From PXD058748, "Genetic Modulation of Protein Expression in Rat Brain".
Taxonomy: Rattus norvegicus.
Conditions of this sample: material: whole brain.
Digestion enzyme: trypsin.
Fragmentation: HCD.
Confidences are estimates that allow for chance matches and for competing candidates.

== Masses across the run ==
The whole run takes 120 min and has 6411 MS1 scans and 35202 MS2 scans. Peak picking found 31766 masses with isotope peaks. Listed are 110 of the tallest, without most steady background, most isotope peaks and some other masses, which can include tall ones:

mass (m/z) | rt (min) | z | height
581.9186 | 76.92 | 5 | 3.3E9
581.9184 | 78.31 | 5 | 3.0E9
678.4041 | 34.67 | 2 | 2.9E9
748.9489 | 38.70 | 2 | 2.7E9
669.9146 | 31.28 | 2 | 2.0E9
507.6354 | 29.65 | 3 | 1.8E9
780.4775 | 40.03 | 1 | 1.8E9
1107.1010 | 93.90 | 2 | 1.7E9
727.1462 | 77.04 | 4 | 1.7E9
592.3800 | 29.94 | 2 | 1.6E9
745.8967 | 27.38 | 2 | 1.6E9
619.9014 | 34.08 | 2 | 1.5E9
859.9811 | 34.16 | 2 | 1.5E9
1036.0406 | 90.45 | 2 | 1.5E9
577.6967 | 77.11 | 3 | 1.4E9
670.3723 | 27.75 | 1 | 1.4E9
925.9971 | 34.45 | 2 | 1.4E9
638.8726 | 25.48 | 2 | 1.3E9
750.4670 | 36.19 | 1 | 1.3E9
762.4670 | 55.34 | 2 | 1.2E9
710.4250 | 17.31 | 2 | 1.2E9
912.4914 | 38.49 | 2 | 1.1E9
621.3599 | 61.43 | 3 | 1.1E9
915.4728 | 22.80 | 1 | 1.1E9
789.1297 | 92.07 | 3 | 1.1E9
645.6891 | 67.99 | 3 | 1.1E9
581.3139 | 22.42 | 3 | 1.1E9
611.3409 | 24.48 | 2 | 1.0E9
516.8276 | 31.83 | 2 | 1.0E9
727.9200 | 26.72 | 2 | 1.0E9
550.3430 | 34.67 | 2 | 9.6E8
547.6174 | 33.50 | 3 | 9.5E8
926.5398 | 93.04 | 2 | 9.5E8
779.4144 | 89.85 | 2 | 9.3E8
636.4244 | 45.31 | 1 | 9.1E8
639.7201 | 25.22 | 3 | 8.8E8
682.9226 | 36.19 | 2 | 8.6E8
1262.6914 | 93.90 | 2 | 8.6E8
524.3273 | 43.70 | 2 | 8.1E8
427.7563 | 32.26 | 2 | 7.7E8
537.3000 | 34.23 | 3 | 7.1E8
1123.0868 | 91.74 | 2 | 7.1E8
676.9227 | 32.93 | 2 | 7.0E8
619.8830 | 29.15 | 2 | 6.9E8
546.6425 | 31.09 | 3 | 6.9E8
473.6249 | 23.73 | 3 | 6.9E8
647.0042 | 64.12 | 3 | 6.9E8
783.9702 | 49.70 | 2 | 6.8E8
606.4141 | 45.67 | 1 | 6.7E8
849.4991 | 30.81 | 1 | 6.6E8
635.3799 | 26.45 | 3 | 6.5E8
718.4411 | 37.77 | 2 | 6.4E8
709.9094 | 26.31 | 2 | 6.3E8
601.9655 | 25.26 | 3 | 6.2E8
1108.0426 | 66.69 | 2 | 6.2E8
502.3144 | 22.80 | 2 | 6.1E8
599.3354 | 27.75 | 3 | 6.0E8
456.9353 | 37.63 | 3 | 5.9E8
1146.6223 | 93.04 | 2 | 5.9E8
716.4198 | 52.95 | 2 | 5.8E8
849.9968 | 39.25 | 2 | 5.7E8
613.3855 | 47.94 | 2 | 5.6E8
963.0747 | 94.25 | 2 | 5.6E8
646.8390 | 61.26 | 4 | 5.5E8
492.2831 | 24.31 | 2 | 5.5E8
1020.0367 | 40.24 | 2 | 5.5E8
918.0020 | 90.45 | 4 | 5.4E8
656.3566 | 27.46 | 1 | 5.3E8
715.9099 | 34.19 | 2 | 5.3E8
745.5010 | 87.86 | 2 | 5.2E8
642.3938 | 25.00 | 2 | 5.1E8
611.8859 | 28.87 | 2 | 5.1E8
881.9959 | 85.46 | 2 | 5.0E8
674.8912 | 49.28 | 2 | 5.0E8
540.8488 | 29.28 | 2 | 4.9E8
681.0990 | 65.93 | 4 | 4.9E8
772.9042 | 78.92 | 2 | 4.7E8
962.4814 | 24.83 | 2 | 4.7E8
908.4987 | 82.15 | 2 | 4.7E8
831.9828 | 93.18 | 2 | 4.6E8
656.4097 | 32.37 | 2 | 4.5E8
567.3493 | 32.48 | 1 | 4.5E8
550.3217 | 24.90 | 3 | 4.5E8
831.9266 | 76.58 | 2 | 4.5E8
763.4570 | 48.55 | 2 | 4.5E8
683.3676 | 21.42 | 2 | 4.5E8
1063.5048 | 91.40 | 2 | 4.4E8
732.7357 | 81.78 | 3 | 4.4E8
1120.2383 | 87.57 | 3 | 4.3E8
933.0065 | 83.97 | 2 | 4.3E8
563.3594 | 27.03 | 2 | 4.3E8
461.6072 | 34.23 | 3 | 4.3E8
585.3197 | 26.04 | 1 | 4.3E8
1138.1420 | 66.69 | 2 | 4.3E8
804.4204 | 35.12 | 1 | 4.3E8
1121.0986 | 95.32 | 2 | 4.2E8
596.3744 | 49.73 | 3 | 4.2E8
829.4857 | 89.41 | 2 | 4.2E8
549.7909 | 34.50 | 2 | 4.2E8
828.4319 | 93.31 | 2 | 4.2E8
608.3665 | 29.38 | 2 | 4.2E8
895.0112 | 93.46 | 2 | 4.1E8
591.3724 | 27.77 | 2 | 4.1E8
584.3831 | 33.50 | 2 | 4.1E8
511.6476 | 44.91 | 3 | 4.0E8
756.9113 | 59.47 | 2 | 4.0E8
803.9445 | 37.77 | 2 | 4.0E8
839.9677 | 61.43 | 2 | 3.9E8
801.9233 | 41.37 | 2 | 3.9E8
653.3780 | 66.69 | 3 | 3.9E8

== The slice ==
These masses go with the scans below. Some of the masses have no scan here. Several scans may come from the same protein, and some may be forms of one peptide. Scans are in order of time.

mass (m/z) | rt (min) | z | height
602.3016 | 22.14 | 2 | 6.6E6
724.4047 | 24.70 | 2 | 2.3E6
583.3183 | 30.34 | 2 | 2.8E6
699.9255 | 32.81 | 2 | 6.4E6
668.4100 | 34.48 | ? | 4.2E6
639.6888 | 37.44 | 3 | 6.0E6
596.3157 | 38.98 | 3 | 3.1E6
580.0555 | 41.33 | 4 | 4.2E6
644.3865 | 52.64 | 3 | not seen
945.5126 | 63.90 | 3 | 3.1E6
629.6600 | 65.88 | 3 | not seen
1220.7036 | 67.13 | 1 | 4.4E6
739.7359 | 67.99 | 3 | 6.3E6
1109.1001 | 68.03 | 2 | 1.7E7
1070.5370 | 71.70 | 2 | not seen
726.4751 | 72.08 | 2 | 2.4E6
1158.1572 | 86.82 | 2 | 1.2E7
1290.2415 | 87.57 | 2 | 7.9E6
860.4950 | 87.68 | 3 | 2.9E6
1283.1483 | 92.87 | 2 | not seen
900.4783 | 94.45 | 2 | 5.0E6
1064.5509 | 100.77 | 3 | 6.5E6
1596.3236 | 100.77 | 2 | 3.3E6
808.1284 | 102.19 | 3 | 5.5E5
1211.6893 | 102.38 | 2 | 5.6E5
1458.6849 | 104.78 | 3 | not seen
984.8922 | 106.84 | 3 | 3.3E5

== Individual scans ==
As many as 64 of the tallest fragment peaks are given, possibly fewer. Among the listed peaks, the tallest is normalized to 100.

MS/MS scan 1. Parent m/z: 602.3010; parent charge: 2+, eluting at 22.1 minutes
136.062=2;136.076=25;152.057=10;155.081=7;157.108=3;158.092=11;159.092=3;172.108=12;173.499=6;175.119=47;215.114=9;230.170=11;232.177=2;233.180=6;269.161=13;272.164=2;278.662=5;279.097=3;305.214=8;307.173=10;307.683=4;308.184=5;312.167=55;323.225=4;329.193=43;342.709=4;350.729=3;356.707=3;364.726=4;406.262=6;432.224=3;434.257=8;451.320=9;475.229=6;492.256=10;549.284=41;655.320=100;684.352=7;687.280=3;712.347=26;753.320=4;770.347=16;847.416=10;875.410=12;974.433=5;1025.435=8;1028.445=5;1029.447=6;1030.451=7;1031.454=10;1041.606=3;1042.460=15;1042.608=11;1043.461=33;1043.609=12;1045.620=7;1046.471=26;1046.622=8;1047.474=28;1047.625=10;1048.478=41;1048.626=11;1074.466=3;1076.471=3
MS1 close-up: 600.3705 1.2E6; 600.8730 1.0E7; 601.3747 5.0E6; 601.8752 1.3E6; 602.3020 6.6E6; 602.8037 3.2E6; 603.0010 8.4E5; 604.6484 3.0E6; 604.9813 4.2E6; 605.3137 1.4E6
Assigned peaks: 175.119 y1; 329.193 y3; 492.256 y4; 655.320 y5; 770.347 y6; 434.257 b1; 549.284 b2; 712.347 b3; 875.410 b4; 157.108 y1-H2O; 158.092 y1-NH3; 215.114 y2-NH3; 312.167 y3-NH3; 475.229 y4-NH3; 753.320 y6-NH3; 406.262 a1; 684.352 a3; 847.416 a4; 155.081 internal-PG; 279.097 internal-DY; 136.076 immonium Y; 305.214 whole tag
Proposed peptides:
  [TMTpro]-EDYYPGR: 99%

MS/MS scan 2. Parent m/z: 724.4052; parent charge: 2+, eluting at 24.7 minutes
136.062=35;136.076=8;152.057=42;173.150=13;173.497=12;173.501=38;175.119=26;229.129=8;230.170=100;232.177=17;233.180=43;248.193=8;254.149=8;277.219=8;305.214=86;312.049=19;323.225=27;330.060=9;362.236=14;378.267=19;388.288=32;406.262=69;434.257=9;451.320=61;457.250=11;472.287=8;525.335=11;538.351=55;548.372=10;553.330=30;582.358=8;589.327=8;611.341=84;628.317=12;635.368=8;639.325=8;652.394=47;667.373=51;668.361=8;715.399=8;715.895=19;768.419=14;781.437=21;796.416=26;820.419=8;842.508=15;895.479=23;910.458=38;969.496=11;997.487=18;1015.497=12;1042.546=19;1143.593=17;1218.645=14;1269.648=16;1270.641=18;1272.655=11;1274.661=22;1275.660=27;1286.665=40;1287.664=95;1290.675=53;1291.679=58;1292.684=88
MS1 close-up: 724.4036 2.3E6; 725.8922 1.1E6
Assigned peaks: 451.320 y1; 538.351 y2; 652.394 y3; 781.437 y4; 895.479 y5; 1042.546 y6; 406.262 b1; 553.330 b2; 667.373 b3; 796.416 b4; 910.458 b5; 997.487 b6; 635.368 y3-NH3; 378.267 a1; 525.335 a2; 768.419 a4; 969.496 a6; 715.399 p-H2O++; 715.895 p-NH3++; 305.214 whole tag
Proposed peptides:
  [TMTpro]-TFNENSK[TMTpro]: 99%

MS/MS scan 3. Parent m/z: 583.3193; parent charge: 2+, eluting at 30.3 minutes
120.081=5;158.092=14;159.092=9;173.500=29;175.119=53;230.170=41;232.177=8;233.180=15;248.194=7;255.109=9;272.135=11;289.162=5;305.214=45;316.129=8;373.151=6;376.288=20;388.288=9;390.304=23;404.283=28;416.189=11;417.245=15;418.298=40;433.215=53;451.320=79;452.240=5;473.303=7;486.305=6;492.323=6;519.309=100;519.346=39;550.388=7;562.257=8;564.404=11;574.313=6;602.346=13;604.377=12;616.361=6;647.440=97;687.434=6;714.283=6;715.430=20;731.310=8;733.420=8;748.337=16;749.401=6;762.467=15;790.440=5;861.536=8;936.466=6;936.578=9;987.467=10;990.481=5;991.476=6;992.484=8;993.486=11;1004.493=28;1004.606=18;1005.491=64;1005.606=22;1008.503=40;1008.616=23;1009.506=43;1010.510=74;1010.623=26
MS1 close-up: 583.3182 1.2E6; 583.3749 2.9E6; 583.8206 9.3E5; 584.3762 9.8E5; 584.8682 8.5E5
Assigned peaks: 175.119 y1; 289.162 y2; 433.215 y4; 562.257 y5; 748.337 y6; 418.298 b1; 604.377 b2; 733.420 b3; 790.440 b4; 158.092 y1-NH3; 272.135 y2-NH3; 416.189 y4-NH3; 731.310 y6-NH3; 390.304 a1; 574.313 p-H2O++; 373.151 internal-WEG; 159.092 immonium W; 305.214 whole tag
Proposed peptides:
  [TMTpro]-IWEGSNR: 99%

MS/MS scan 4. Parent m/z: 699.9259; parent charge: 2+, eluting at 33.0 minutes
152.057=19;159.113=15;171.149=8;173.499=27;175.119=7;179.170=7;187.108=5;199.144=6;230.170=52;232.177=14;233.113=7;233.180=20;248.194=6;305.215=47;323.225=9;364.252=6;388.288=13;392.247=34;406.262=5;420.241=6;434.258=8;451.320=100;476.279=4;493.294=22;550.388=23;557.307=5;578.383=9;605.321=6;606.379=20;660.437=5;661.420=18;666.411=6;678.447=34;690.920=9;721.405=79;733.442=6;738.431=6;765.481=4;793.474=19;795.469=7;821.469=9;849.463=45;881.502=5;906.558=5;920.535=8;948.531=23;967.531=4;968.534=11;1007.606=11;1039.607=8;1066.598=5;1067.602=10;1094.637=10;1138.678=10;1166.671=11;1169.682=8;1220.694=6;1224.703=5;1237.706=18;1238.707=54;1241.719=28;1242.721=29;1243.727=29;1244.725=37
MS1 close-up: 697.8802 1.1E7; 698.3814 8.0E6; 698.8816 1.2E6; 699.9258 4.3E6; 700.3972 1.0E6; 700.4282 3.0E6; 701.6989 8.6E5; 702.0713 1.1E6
Assigned peaks: 451.320 y1; 550.388 y2; 678.447 y3; 793.474 y4; 906.558 y5; 1007.606 y6; 392.247 b1; 493.294 b2; 606.379 b3; 721.405 b4; 849.463 b5; 948.531 b6; 660.437 y3-H2O; 661.420 y3-NH3; 364.252 a1; 578.383 a3; 821.469 a5; 920.535 a6; 690.920 p-H2O++; 305.215 whole tag
Proposed peptides:
  [TMTpro]-STLDQVK[TMTpro]: 99%

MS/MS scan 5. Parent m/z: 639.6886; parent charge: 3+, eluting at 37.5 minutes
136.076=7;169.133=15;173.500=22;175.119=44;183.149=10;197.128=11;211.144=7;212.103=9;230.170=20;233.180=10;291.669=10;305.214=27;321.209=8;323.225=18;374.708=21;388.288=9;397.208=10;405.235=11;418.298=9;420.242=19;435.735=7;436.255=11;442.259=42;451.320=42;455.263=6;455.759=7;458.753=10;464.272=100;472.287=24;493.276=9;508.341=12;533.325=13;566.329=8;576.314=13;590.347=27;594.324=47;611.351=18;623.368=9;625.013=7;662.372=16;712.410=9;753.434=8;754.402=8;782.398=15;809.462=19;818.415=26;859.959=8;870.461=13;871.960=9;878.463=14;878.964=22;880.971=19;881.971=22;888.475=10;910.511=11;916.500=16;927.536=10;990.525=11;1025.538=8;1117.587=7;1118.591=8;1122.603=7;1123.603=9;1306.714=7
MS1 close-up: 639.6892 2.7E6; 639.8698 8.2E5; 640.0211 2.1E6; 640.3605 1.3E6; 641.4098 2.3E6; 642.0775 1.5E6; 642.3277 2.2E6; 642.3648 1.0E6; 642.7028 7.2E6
Assigned peaks: 451.320 y1; 611.351 y2; 374.708 y3++; 916.500 y5; 458.753 y5++; 420.242 b1; 533.325 b2; 590.347 b3; 888.475 b6; 1306.714 b10; 594.324 y2-NH3; 870.461 b6-H2O; 305.214 whole tag
Proposed peptides:
  [TMTpro]-DLGPNSIPAHC[Carbamidomethyl]K[TMTpro]: 99%

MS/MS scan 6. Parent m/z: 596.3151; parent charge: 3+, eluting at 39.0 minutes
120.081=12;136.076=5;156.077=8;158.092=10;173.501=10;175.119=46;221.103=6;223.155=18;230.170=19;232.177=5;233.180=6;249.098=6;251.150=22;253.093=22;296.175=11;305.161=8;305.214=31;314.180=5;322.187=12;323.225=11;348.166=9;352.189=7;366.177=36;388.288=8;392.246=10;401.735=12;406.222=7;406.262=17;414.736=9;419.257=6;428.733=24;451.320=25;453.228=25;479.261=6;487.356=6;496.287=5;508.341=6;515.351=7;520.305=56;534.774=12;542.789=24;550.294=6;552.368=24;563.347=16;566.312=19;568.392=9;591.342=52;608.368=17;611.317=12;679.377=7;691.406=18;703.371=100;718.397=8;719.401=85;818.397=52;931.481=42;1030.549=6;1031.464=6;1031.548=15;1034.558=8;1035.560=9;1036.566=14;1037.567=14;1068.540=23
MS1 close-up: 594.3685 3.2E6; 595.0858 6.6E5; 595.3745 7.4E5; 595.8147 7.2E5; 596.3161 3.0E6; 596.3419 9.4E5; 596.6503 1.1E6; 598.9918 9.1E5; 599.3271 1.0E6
Assigned peaks: 175.119 y1; 322.187 y2; 453.228 y3; 566.312 y4; 703.371 y5; 352.189 y5++; 818.397 y6; 931.481 y7; 1068.540 y8; 534.774 y8++; 406.262 b1; 520.305 b2; 591.342 b3; 719.401 b4; 428.733 b5++; 542.789 b7++; 611.317 b8++; 158.092 y1-NH3; 305.161 y2-NH3; 563.347 a3; 691.406 a4; 223.155 internal-HL-CO; 251.150 internal-HL; 253.093 internal-DH; 366.177 internal-HLD; 479.261 internal-LDHI; 120.081 immonium F; 305.214 whole tag
Proposed peptides:
  [TMTpro]-TNAQHLDHIMFR: 99%

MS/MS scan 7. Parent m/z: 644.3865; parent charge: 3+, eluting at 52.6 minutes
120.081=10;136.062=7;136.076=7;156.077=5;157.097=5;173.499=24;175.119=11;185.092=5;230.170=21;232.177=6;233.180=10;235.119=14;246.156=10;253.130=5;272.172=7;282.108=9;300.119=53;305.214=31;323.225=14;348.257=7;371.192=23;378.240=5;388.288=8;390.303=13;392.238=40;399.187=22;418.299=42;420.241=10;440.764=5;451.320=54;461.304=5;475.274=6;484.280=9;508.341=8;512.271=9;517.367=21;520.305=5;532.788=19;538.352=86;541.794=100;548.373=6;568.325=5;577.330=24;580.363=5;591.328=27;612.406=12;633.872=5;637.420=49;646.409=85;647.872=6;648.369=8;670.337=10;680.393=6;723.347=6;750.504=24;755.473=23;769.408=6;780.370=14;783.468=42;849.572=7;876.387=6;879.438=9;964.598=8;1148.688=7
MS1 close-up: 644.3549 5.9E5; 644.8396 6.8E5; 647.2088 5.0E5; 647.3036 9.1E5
Assigned peaks: 451.320 y1; 538.352 y2; 637.420 y3; 750.504 y4; 849.572 y5; 964.598 y6; 1148.688 y8; 418.299 b1; 517.367 b2; 646.409 b3; 783.468 b4; 392.238 b4++; 440.764 b5++; 484.280 b6++; 541.794 b7++; 591.328 b8++; 647.872 b9++; 475.274 b6-H2O++; 532.788 b7-H2O++; 390.303 a1; 755.473 a4; 157.097 internal-PS-CO; 185.092 internal-PS; 235.119 internal-HP; 282.108 internal-PSD-H2O; 300.119 internal-PSD; 399.187 internal-PSDV; 512.271 internal-PSDVI; 305.214 whole tag; 648.369 b9++ isotope
Proposed peptides:
  [TMTpro]-IVEHPSDVIVSK[TMTpro]: 99%

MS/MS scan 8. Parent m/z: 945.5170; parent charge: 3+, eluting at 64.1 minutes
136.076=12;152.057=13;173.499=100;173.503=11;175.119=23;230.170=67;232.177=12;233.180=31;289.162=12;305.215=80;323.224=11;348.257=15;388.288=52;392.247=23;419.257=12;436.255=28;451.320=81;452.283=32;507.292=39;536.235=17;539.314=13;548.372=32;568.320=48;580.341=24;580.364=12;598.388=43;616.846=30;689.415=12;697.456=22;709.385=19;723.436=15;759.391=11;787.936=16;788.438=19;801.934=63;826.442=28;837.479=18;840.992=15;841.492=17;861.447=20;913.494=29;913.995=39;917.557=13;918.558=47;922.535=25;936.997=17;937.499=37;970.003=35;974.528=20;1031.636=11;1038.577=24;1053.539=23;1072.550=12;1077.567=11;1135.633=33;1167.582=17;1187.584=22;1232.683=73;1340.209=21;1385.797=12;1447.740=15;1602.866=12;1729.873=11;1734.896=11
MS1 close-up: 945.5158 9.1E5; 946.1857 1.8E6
Assigned peaks: 451.320 y1; 598.388 y2; 697.456 y3; 1038.577 y6; 1135.633 y7; 568.320 y7++; 1232.683 y8; 616.846 y8++; 452.283 b1; 580.341 b2; 709.385 b3; 1602.866 b9; 801.934 b9++; 536.235 internal-PPPED; 305.215 whole tag
Proposed peptides:
  [TMTpro]-FQESTSEGK[TMTpro]PPPEDVFK[TMTpro]: 99%

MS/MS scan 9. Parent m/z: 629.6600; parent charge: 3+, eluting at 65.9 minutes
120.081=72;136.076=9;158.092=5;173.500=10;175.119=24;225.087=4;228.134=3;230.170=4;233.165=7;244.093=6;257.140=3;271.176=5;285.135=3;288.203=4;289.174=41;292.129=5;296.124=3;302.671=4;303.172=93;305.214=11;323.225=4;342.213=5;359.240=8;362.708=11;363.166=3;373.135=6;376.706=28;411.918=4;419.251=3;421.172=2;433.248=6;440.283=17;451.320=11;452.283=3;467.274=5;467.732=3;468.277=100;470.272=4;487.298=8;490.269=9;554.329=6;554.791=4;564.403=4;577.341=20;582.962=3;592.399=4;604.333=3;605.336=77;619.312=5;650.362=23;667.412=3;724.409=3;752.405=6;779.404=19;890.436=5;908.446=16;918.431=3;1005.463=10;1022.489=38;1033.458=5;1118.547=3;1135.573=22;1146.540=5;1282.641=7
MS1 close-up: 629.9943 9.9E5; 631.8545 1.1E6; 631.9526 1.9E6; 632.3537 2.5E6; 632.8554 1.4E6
Assigned peaks: 175.119 y1; 288.203 y2; 359.240 y3; 487.298 y4; 650.362 y5; 779.404 y6; 908.446 y7; 1022.489 y8; 1135.573 y9; 1282.641 y10; 468.277 b1; 605.336 b2; 303.172 b2++; 752.405 b3; 376.706 b3++; 433.248 b4++; 490.269 b5++; 554.791 b6++; 619.312 b7++; 158.092 y1-NH3; 271.176 y2-NH3; 342.213 y3-NH3; 470.272 y4-NH3; 890.436 y7-H2O; 1005.463 y8-NH3; 1118.547 y9-NH3; 440.283 a1; 577.341 a2; 724.409 a3; 228.134 internal-LN; 244.093 internal-NE; 257.140 internal-HF-CO; 285.135 internal-HF; 292.129 internal-YQ; 363.166 internal-YQA; 373.135 internal-NEE; 421.172 internal-EYQ; 120.081 immonium F; 136.076 immonium Y; 305.214 whole tag
Proposed peptides:
  [TMTpro]-YHFLNEEYQALR: 99%

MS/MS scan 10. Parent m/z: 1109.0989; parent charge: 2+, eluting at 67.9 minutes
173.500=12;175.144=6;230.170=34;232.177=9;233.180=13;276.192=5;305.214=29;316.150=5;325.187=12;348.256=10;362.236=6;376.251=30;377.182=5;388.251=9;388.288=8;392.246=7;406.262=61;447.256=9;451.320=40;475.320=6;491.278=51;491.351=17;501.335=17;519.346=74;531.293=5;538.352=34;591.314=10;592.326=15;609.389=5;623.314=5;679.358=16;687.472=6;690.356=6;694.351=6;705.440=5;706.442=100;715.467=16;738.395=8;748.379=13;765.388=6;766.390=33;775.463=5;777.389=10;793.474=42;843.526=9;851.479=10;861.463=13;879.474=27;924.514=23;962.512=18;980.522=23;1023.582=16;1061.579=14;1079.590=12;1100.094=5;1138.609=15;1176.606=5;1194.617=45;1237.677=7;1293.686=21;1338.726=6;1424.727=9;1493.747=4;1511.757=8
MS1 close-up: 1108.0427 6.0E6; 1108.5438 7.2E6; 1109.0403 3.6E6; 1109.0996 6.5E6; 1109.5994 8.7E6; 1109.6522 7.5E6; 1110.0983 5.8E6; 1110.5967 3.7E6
Assigned peaks: 451.320 y1; 538.352 y2; 609.389 y3; 706.442 y4; 793.474 y5; 924.514 y6; 1023.582 y7; 1138.609 y8; 1237.677 y9; 1338.726 y10; 376.251 b1; 491.278 b2; 592.326 b3; 679.358 b4; 766.390 b5; 879.474 b6; 980.522 b7; 1079.590 b8; 1194.617 b9; 1293.686 b10; 1424.727 b11; 1511.757 b12; 775.463 y5-H2O; 748.379 b5-H2O; 861.463 b6-H2O; 962.512 b7-H2O; 1061.579 b8-H2O; 1176.606 b9-H2O; 1493.747 b12-H2O; 348.256 a1; 738.395 a5; 851.479 a6; 1100.094 p-H2O++; 316.150 internal-TVD; 305.214 whole tag
Proposed peptides:
  [TMTpro]-ADTSSLTVDVMSPASK[TMTpro]: 99%

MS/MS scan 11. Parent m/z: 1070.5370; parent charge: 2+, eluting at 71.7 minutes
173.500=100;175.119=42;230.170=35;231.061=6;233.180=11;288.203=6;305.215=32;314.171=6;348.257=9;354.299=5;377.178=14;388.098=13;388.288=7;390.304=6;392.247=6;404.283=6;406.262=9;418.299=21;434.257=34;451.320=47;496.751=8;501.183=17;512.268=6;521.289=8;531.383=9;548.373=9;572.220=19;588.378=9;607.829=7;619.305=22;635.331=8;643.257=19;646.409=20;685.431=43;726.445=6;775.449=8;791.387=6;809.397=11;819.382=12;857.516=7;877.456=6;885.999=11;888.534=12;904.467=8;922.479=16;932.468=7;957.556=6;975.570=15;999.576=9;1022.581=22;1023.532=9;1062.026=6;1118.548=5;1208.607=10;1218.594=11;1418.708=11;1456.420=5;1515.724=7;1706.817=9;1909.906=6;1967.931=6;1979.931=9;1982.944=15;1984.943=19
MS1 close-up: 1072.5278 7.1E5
Assigned peaks: 175.119 y1; 377.178 y3; 619.305 y5; 819.382 y7; 932.468 y8; 1218.594 y11; 1418.708 y13; 1706.817 y16; 434.257 b1; 521.289 b2; 635.331 b3; 809.397 b5; 922.479 b6; 1023.532 b7; 1208.607 b9; 791.387 b5-H2O; 904.467 b6-H2O; 406.262 a1; 1062.026 p-NH3++; 314.171 internal-LAE; 305.215 whole tag
Proposed peptides:
  [TMTpro]-ESNSSLTGQLAELESDR: 99%

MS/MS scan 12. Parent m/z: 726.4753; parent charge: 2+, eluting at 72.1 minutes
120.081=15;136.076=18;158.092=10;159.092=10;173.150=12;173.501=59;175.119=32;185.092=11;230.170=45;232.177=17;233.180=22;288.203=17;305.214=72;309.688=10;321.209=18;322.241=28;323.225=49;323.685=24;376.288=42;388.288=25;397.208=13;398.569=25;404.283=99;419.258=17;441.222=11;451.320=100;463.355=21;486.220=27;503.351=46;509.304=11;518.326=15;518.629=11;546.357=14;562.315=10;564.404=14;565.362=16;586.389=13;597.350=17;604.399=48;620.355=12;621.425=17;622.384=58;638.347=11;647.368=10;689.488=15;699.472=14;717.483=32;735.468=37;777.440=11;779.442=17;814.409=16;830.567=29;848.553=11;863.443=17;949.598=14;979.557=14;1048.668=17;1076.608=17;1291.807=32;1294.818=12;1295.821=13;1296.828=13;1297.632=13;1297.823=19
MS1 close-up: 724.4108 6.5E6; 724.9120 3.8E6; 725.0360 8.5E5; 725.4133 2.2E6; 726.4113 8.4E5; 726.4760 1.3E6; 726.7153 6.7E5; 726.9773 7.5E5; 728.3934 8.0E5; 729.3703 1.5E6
Assigned peaks: 451.320 y1; 565.362 y2; 622.384 y3; 735.468 y4; 848.553 y5; 949.598 y6; 1048.668 y7; 404.283 b1; 503.351 b2; 604.399 b3; 717.483 b4; 830.567 b5; 586.389 b3-H2O; 699.472 b4-H2O; 376.288 a1; 689.488 a4; 305.214 whole tag
Proposed peptides:
  [TMTpro]-VVTILGNK[TMTpro]: 99%

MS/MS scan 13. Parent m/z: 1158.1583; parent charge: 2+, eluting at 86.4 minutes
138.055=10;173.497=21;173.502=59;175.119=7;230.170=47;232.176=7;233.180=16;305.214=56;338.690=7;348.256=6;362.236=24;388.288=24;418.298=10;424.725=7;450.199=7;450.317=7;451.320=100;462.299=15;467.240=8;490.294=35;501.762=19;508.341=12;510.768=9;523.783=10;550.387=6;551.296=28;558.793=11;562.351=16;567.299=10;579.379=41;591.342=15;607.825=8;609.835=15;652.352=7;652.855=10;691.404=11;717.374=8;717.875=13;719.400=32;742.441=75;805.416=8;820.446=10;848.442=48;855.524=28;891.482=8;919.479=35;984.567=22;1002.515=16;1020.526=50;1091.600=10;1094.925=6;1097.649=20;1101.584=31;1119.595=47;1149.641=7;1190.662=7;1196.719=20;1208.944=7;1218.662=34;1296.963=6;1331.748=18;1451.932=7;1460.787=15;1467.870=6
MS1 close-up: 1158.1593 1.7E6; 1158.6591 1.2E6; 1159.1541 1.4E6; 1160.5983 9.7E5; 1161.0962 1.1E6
Assigned peaks: 451.320 y1; 579.379 y2; 742.441 y3; 855.524 y4; 984.567 y5; 1097.649 y6; 1196.719 y7; 1467.870 y10; 362.236 b1; 490.294 b2; 591.342 b3; 719.400 b4; 848.442 b5; 919.479 b6; 1020.526 b7; 1119.595 b8; 1218.662 b9; 1331.748 b10; 1460.787 b11; 562.351 y2-NH3; 1002.515 b7-H2O; 1101.584 b8-H2O; 462.299 a2; 691.404 a4; 820.446 a5; 891.482 a6; 1091.600 a8; 1190.662 a9; 1149.641 p-NH3++; 305.214 whole tag
Proposed peptides:
  [TMTpro]-GQTQEATVVLEIYQK[TMTpro]: 99%

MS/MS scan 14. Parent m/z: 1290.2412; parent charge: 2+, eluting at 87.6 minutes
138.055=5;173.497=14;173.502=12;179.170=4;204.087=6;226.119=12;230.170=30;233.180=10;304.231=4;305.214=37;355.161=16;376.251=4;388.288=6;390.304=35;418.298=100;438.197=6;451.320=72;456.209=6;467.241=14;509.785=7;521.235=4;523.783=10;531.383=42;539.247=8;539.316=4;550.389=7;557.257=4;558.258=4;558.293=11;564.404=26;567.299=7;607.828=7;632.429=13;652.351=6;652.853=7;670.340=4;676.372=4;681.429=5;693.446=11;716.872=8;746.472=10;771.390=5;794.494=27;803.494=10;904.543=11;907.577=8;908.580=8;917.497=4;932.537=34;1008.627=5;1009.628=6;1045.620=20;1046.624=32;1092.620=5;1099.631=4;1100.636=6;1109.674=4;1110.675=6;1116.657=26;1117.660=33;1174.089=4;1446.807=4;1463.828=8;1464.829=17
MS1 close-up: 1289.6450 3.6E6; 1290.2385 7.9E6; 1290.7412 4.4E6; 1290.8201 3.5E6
Assigned peaks: 451.320 y1; 564.404 y2; 693.446 y3; 794.494 y4; 907.577 y5; 1008.627 y6; 1109.674 y7; 1463.828 y10; 418.298 b1; 531.383 b2; 632.429 b3; 746.472 b4; 803.494 b5; 932.537 b6; 1045.620 b7; 1116.657 b8; 1446.807 y10-NH3; 1099.631 b8-NH3; 390.304 a1; 904.543 a6; 226.119 internal-PQ; 355.161 internal-PQE; 456.209 internal-PQET; 557.257 internal-PQETT; 670.340 internal-PQETTI; 305.214 whole tag; 908.580 y5 isotope; 1117.660 b8 isotope
Proposed peptides:
  [TMTpro]-IITNGELAPQETTITEIK[TMTpro]: 99%

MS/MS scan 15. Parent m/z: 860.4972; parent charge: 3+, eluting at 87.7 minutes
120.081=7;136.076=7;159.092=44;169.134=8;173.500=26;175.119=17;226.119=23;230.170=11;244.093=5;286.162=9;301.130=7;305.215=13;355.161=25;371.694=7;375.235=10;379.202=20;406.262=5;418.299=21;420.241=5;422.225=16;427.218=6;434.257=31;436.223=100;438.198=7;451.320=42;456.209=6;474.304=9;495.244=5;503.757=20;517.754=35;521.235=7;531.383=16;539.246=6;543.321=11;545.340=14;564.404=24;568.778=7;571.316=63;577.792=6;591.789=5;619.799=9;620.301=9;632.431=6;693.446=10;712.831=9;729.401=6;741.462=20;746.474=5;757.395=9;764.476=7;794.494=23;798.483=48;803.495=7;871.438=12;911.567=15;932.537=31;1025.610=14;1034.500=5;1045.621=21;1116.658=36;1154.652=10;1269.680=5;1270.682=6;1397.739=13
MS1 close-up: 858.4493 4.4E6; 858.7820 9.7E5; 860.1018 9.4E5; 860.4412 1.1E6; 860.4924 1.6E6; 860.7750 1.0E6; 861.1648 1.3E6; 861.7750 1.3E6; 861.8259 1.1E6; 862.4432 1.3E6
Same neutral mass as scan 14, in a different charge state and at about the same time. Shared peaks include that scan's b5, b6, b7, b8, y1, y2, y3 and y4.
Assigned peaks: 451.320 y1; 564.404 y2; 693.446 y3; 794.494 y4; 418.299 b1; 531.383 b2; 632.431 b3; 746.474 b4; 803.495 b5; 932.537 b6; 1045.621 b7; 1116.658 b8; 355.161 internal-PQE; 456.209 internal-PQET; 305.215 whole tag
Proposed peptides:
  [TMTpro]-IITNGELAPQETTITEIK[TMTpro]: 99%
Further peaks fit a co-eluting peptide: [TMTpro]-EHWNYFGADENLGPVAVSIR [z=3] - 175.119 y1; 375.235 y3; 474.304 y4; 545.340 y5; 571.316 b2; 741.462 y7; 757.395 b3; 798.483 y8; 871.438 b4; 911.567 y9; 1025.610 y10; 1034.500 b5; 1154.652 y11; 1269.680 y12; 1397.739 y14

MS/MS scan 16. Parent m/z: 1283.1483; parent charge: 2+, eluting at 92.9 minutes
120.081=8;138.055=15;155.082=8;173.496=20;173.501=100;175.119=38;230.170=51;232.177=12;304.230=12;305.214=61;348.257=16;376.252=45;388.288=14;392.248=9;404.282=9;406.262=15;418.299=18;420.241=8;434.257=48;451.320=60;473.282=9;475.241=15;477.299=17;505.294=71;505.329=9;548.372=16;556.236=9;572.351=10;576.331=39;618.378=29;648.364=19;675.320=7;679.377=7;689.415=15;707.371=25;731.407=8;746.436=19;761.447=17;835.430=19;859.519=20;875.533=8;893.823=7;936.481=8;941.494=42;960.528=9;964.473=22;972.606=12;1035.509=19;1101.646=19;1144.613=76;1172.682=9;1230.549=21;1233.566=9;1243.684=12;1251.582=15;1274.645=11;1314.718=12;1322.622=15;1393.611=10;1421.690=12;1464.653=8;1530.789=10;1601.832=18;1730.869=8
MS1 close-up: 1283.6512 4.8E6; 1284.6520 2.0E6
Assigned peaks: 175.119 y1; 473.282 y4; 572.351 y5; 960.528 y9; 1144.613 y11; 1243.684 y12; 1314.718 y13; 1530.789 y15; 1601.832 y16; 1730.869 y17; 376.252 b1; 505.294 b2; 576.331 b3; 707.371 b4; 835.430 b5; 964.473 b6; 1035.509 b7; 1251.582 b9; 1322.622 b10; 1421.690 b11; 1233.566 b9-H2O; 348.257 a1; 477.299 a2; 679.377 a4; 936.481 a6; 1274.645 p-NH3++; 305.214 whole tag
Proposed peptides:
  [TMTpro]-AEAMQEASEAVPSGMLSVLGQR: 99%

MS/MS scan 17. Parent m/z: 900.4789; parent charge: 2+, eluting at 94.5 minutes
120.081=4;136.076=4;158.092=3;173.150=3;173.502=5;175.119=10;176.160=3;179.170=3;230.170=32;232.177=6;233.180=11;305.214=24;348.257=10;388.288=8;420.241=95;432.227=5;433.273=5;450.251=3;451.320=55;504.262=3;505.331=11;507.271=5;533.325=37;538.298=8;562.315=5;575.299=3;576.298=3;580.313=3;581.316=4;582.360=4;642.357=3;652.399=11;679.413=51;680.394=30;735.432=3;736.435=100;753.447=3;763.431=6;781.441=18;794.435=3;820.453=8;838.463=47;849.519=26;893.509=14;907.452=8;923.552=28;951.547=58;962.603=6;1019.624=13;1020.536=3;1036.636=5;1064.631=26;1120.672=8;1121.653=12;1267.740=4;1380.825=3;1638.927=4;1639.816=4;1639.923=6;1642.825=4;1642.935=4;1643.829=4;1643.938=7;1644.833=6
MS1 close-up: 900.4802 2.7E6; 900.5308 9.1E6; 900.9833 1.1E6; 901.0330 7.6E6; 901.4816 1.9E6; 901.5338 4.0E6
Assigned peaks: 175.119 y1; 538.298 y4; 893.509 y7; 433.273 b1; 562.315 b2; 907.452 b5; 1020.536 b6; 158.092 y1-NH3; 136.076 immonium Y; 305.214 whole tag
Proposed peptides:
  [TMTpro]-QEMVDIIETVYR: 90%
Further peaks fit a co-eluting peptide: [TMTpro]-DIFTGLIGPMK[TMTpro] [z=2] - 451.320 y1; 533.325 b2; 582.360 y2; 679.413 y3; 680.394 b3; 736.435 y4; 781.441 b4; 838.463 b5; 849.519 y5; 951.547 b6; 962.603 y6; 1019.624 y7; 1064.631 b7; 1120.672 y8; 1121.653 b8; 1267.740 y9; 1380.825 y10

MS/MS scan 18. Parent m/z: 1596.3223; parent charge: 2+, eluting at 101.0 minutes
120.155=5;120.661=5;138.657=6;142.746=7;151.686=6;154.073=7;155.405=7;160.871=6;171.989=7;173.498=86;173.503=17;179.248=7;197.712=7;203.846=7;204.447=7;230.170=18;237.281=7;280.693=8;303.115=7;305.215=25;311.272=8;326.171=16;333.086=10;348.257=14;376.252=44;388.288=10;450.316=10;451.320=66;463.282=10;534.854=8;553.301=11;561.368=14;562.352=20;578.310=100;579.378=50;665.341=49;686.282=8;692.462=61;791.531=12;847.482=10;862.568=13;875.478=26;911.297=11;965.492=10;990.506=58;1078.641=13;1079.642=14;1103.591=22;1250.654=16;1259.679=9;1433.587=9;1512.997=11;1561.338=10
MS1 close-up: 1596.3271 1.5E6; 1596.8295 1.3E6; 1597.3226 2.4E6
Assigned peaks: 451.320 y1; 579.378 y2; 692.462 y3; 791.531 y4; 862.568 y5; 1078.641 y7; 376.252 b1; 463.282 b2; 578.310 b3; 665.341 b4; 875.478 b6; 990.506 b7; 1103.591 b8; 1250.654 b9; 561.368 y2-H2O; 562.352 y2-NH3; 348.257 a1; 847.482 a6; 326.171 internal-PID; 333.086 internal-C[Carbamidomethyl]GD; 305.215 whole tag; 1079.642 y7 isotope
Proposed peptides:
  [TMTpro]-ASDSPIDLFC[Carbamidomethyl]GDFVGDISEAVIQK[TMTpro]: 99%

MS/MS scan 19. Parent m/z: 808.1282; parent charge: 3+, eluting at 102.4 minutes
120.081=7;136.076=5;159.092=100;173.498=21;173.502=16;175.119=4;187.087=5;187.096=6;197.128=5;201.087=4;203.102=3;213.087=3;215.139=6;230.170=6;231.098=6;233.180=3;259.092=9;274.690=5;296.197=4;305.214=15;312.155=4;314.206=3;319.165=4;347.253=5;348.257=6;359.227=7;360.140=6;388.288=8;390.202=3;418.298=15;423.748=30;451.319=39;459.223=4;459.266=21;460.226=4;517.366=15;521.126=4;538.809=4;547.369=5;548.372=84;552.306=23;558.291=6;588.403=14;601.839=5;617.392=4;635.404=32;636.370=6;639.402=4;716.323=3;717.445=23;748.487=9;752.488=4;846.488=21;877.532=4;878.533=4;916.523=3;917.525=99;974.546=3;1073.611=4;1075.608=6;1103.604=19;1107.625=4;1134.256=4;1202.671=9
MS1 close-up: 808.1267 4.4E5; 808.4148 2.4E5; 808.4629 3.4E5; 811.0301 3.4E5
Assigned peaks: 451.319 y1; 548.372 y2; 274.690 y2++; 635.404 y3; 748.487 y4; 877.532 y5; 1107.625 y7; 418.298 b1; 517.366 b2; 588.403 b3; 717.445 b4; 846.488 b5; 917.525 b6; 1103.604 b7; 1202.671 b8; 617.392 y3-H2O; 1075.608 a7; 197.128 internal-LT-H2O; 201.087 internal-AE; 203.102 internal-TE-CO; 213.087 internal-TE-H2O; 215.139 internal-LT; 231.098 internal-TE; 259.092 internal-EE; 296.197 internal-VLT-H2O; 314.206 internal-VLT; 360.140 internal-TEE; 159.092 immonium W; 305.214 whole tag; 878.533 y5 isotope
Proposed peptides:
  [TMTpro]-LVAEEAWVLTEELSPK[TMTpro]: 99%

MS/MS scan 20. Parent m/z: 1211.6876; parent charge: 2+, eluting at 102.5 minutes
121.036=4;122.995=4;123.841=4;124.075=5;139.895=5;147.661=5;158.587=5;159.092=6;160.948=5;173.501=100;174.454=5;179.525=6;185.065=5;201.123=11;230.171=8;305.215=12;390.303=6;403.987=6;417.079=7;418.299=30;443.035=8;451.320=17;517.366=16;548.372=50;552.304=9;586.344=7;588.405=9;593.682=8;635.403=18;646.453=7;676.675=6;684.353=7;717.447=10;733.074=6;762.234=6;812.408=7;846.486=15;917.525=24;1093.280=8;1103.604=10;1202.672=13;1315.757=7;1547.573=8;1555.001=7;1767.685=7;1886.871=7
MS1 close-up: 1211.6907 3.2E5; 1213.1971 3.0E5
Same neutral mass as scan 19, in a different charge state and at about the same time. Shared peaks include scan 19's b4, b5, b6, b7, b8, y1, y2 and y3.
Assigned peaks: 451.320 y1; 548.372 y2; 635.403 y3; 418.299 b1; 517.366 b2; 588.405 b3; 717.447 b4; 846.486 b5; 917.525 b6; 1103.604 b7; 1202.672 b8; 1315.757 b9; 390.303 a1; 201.123 internal-LS; 159.092 immonium W; 305.215 whole tag
Proposed peptides:
  [TMTpro]-LVAEEAWVLTEELSPK[TMTpro]: 99%

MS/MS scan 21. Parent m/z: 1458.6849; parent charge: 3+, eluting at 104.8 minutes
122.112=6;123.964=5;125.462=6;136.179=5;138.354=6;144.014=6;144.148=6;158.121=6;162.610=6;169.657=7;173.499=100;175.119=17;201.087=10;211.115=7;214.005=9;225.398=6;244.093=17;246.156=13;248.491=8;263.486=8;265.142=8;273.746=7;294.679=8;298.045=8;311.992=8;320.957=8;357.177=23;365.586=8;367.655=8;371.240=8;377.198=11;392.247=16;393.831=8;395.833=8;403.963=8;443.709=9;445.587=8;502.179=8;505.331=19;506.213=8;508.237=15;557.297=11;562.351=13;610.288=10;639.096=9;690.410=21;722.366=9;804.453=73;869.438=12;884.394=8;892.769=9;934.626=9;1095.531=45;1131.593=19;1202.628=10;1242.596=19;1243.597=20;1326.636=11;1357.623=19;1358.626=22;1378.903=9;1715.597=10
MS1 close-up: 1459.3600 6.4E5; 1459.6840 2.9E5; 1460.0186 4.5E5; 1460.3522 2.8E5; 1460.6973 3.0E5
Assigned peaks: 175.119 y1; 246.156 y2; 377.198 y3; 508.237 y4; 722.366 y6; 869.438 y7; 1095.531 y9; 1242.596 y10; 1357.623 y11; 392.247 b1; 505.331 b2; 562.351 b3; 690.410 b4; 804.453 b5; 1131.593 b8; 1202.628 b9; 244.093 internal-ADG; 357.177 internal-LQD; 1243.597 y10 isotope; 1358.626 y11 isotope
Proposed peptides:
  [TMTpro]-SLGQNPTEAELQDMINEVDADGNGTIDFPEFLTMMAR: 90%

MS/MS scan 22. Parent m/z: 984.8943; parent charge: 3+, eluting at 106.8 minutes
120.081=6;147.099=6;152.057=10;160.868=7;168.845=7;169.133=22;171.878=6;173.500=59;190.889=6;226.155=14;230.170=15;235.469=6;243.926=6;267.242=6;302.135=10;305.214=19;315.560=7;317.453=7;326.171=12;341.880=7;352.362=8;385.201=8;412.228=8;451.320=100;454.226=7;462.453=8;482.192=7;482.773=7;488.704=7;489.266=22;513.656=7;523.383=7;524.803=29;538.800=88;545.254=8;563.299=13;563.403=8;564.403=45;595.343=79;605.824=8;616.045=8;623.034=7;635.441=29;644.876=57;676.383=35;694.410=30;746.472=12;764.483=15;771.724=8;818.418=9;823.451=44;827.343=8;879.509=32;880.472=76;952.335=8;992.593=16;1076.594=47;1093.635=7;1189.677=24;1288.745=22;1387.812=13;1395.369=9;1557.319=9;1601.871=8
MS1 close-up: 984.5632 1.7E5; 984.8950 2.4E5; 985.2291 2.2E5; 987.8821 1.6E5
Assigned peaks: 451.320 y1; 564.403 y2; 635.441 y3; 764.483 y4; 879.509 y5; 992.593 y6; 1093.635 y7; 563.299 b2; 676.383 b3; 823.451 b4; 880.472 b5; 1076.594 b7; 1189.677 b8; 1288.745 b9; 1387.812 b10; 746.472 y4-H2O; 120.081 immonium F; 305.214 whole tag
Proposed peptides:
  [TMTpro]-EEIFGPVLVVLETETLDEAIK[TMTpro]: 99%

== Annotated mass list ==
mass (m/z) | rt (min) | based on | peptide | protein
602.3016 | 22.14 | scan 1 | [TMTpro]-EDYYPGR | Prickle2
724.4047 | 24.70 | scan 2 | [TMTpro]-TFNENSK[TMTpro] | Pcdh19
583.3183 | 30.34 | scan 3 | [TMTpro]-IWEGSNR | Prkcd
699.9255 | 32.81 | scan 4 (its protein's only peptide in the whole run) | [TMTpro]-STLDQVK[TMTpro] | Zmat2 (rests on one peptide)
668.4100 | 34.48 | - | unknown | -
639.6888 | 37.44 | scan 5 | [TMTpro]-DLGPNSIPAHC[Carbamidomethyl]K[TMTpro] | Pcdh19
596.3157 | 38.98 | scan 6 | [TMTpro]-TNAQHLDHIMFR | Pgm3
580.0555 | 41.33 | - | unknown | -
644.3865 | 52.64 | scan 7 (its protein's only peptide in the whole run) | [TMTpro]-IVEHPSDVIVSK[TMTpro] | Robo2 (rests on one peptide)
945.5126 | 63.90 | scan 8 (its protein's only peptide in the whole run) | [TMTpro]-FQESTSEGK[TMTpro]PPPEDVFK[TMTpro] | Rbm6 (rests on one peptide)
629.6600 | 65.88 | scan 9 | [TMTpro]-YHFLNEEYQALR | Ccdc136
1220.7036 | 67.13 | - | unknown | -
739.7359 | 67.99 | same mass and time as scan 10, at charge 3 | [TMTpro]-ADTSSLTVDVMSPASK[TMTpro] | Gorasp2
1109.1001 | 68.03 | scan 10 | [TMTpro]-ADTSSLTVDVMSPASK[TMTpro] | Gorasp2
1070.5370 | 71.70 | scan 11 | [TMTpro]-ESNSSLTGQLAELESDR | Ccdc136
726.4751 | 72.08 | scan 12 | [TMTpro]-VVTILGNK[TMTpro] | Phax
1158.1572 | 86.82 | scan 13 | [TMTpro]-GQTQEATVVLEIYQK[TMTpro] | Ncam2
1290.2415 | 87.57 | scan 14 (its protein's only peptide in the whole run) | [TMTpro]-IITNGELAPQETTITEIK[TMTpro] | Ak5 (rests on one peptide)
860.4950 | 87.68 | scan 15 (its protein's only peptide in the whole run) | [TMTpro]-IITNGELAPQETTITEIK[TMTpro] | Ak5 (rests on one peptide)
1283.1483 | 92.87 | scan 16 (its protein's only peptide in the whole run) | [TMTpro]-AEAMQEASEAVPSGMLSVLGQR | Mcat (rests on one peptide)
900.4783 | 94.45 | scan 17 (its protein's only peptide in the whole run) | [TMTpro]-QEMVDIIETVYR | Txnl4a (rests on one peptide)
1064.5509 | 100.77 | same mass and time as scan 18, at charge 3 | [TMTpro]-ASDSPIDLFC[Carbamidomethyl]GDFVGDISEAVIQK[TMTpro] | Gda
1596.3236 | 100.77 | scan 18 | [TMTpro]-ASDSPIDLFC[Carbamidomethyl]GDFVGDISEAVIQK[TMTpro] | Gda
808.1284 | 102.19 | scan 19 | [TMTpro]-LVAEEAWVLTEELSPK[TMTpro] | Baiap3
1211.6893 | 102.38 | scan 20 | [TMTpro]-LVAEEAWVLTEELSPK[TMTpro] | Baiap3
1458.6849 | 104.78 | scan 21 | [TMTpro]-SLGQNPTEAELQDMINEVDADGNGTIDFPEFLTMMAR | Calm1
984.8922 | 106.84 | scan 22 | [TMTpro]-EEIFGPVLVVLETETLDEAIK[TMTpro] | Aldh6a1

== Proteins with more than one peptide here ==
- Scans 2 and 5: 2 peptides of Protocadherin-19 (Pcdh19, A0A0G2K8I5). These scans cover residues 320-331 and 629-635 of its 1145 residues.
- Scans 9 and 11: 2 peptides of Coiled-coil domain containing 136 (Ccdc136, D4AAR7). These scans cover residues 344-372 of its 1249 residues.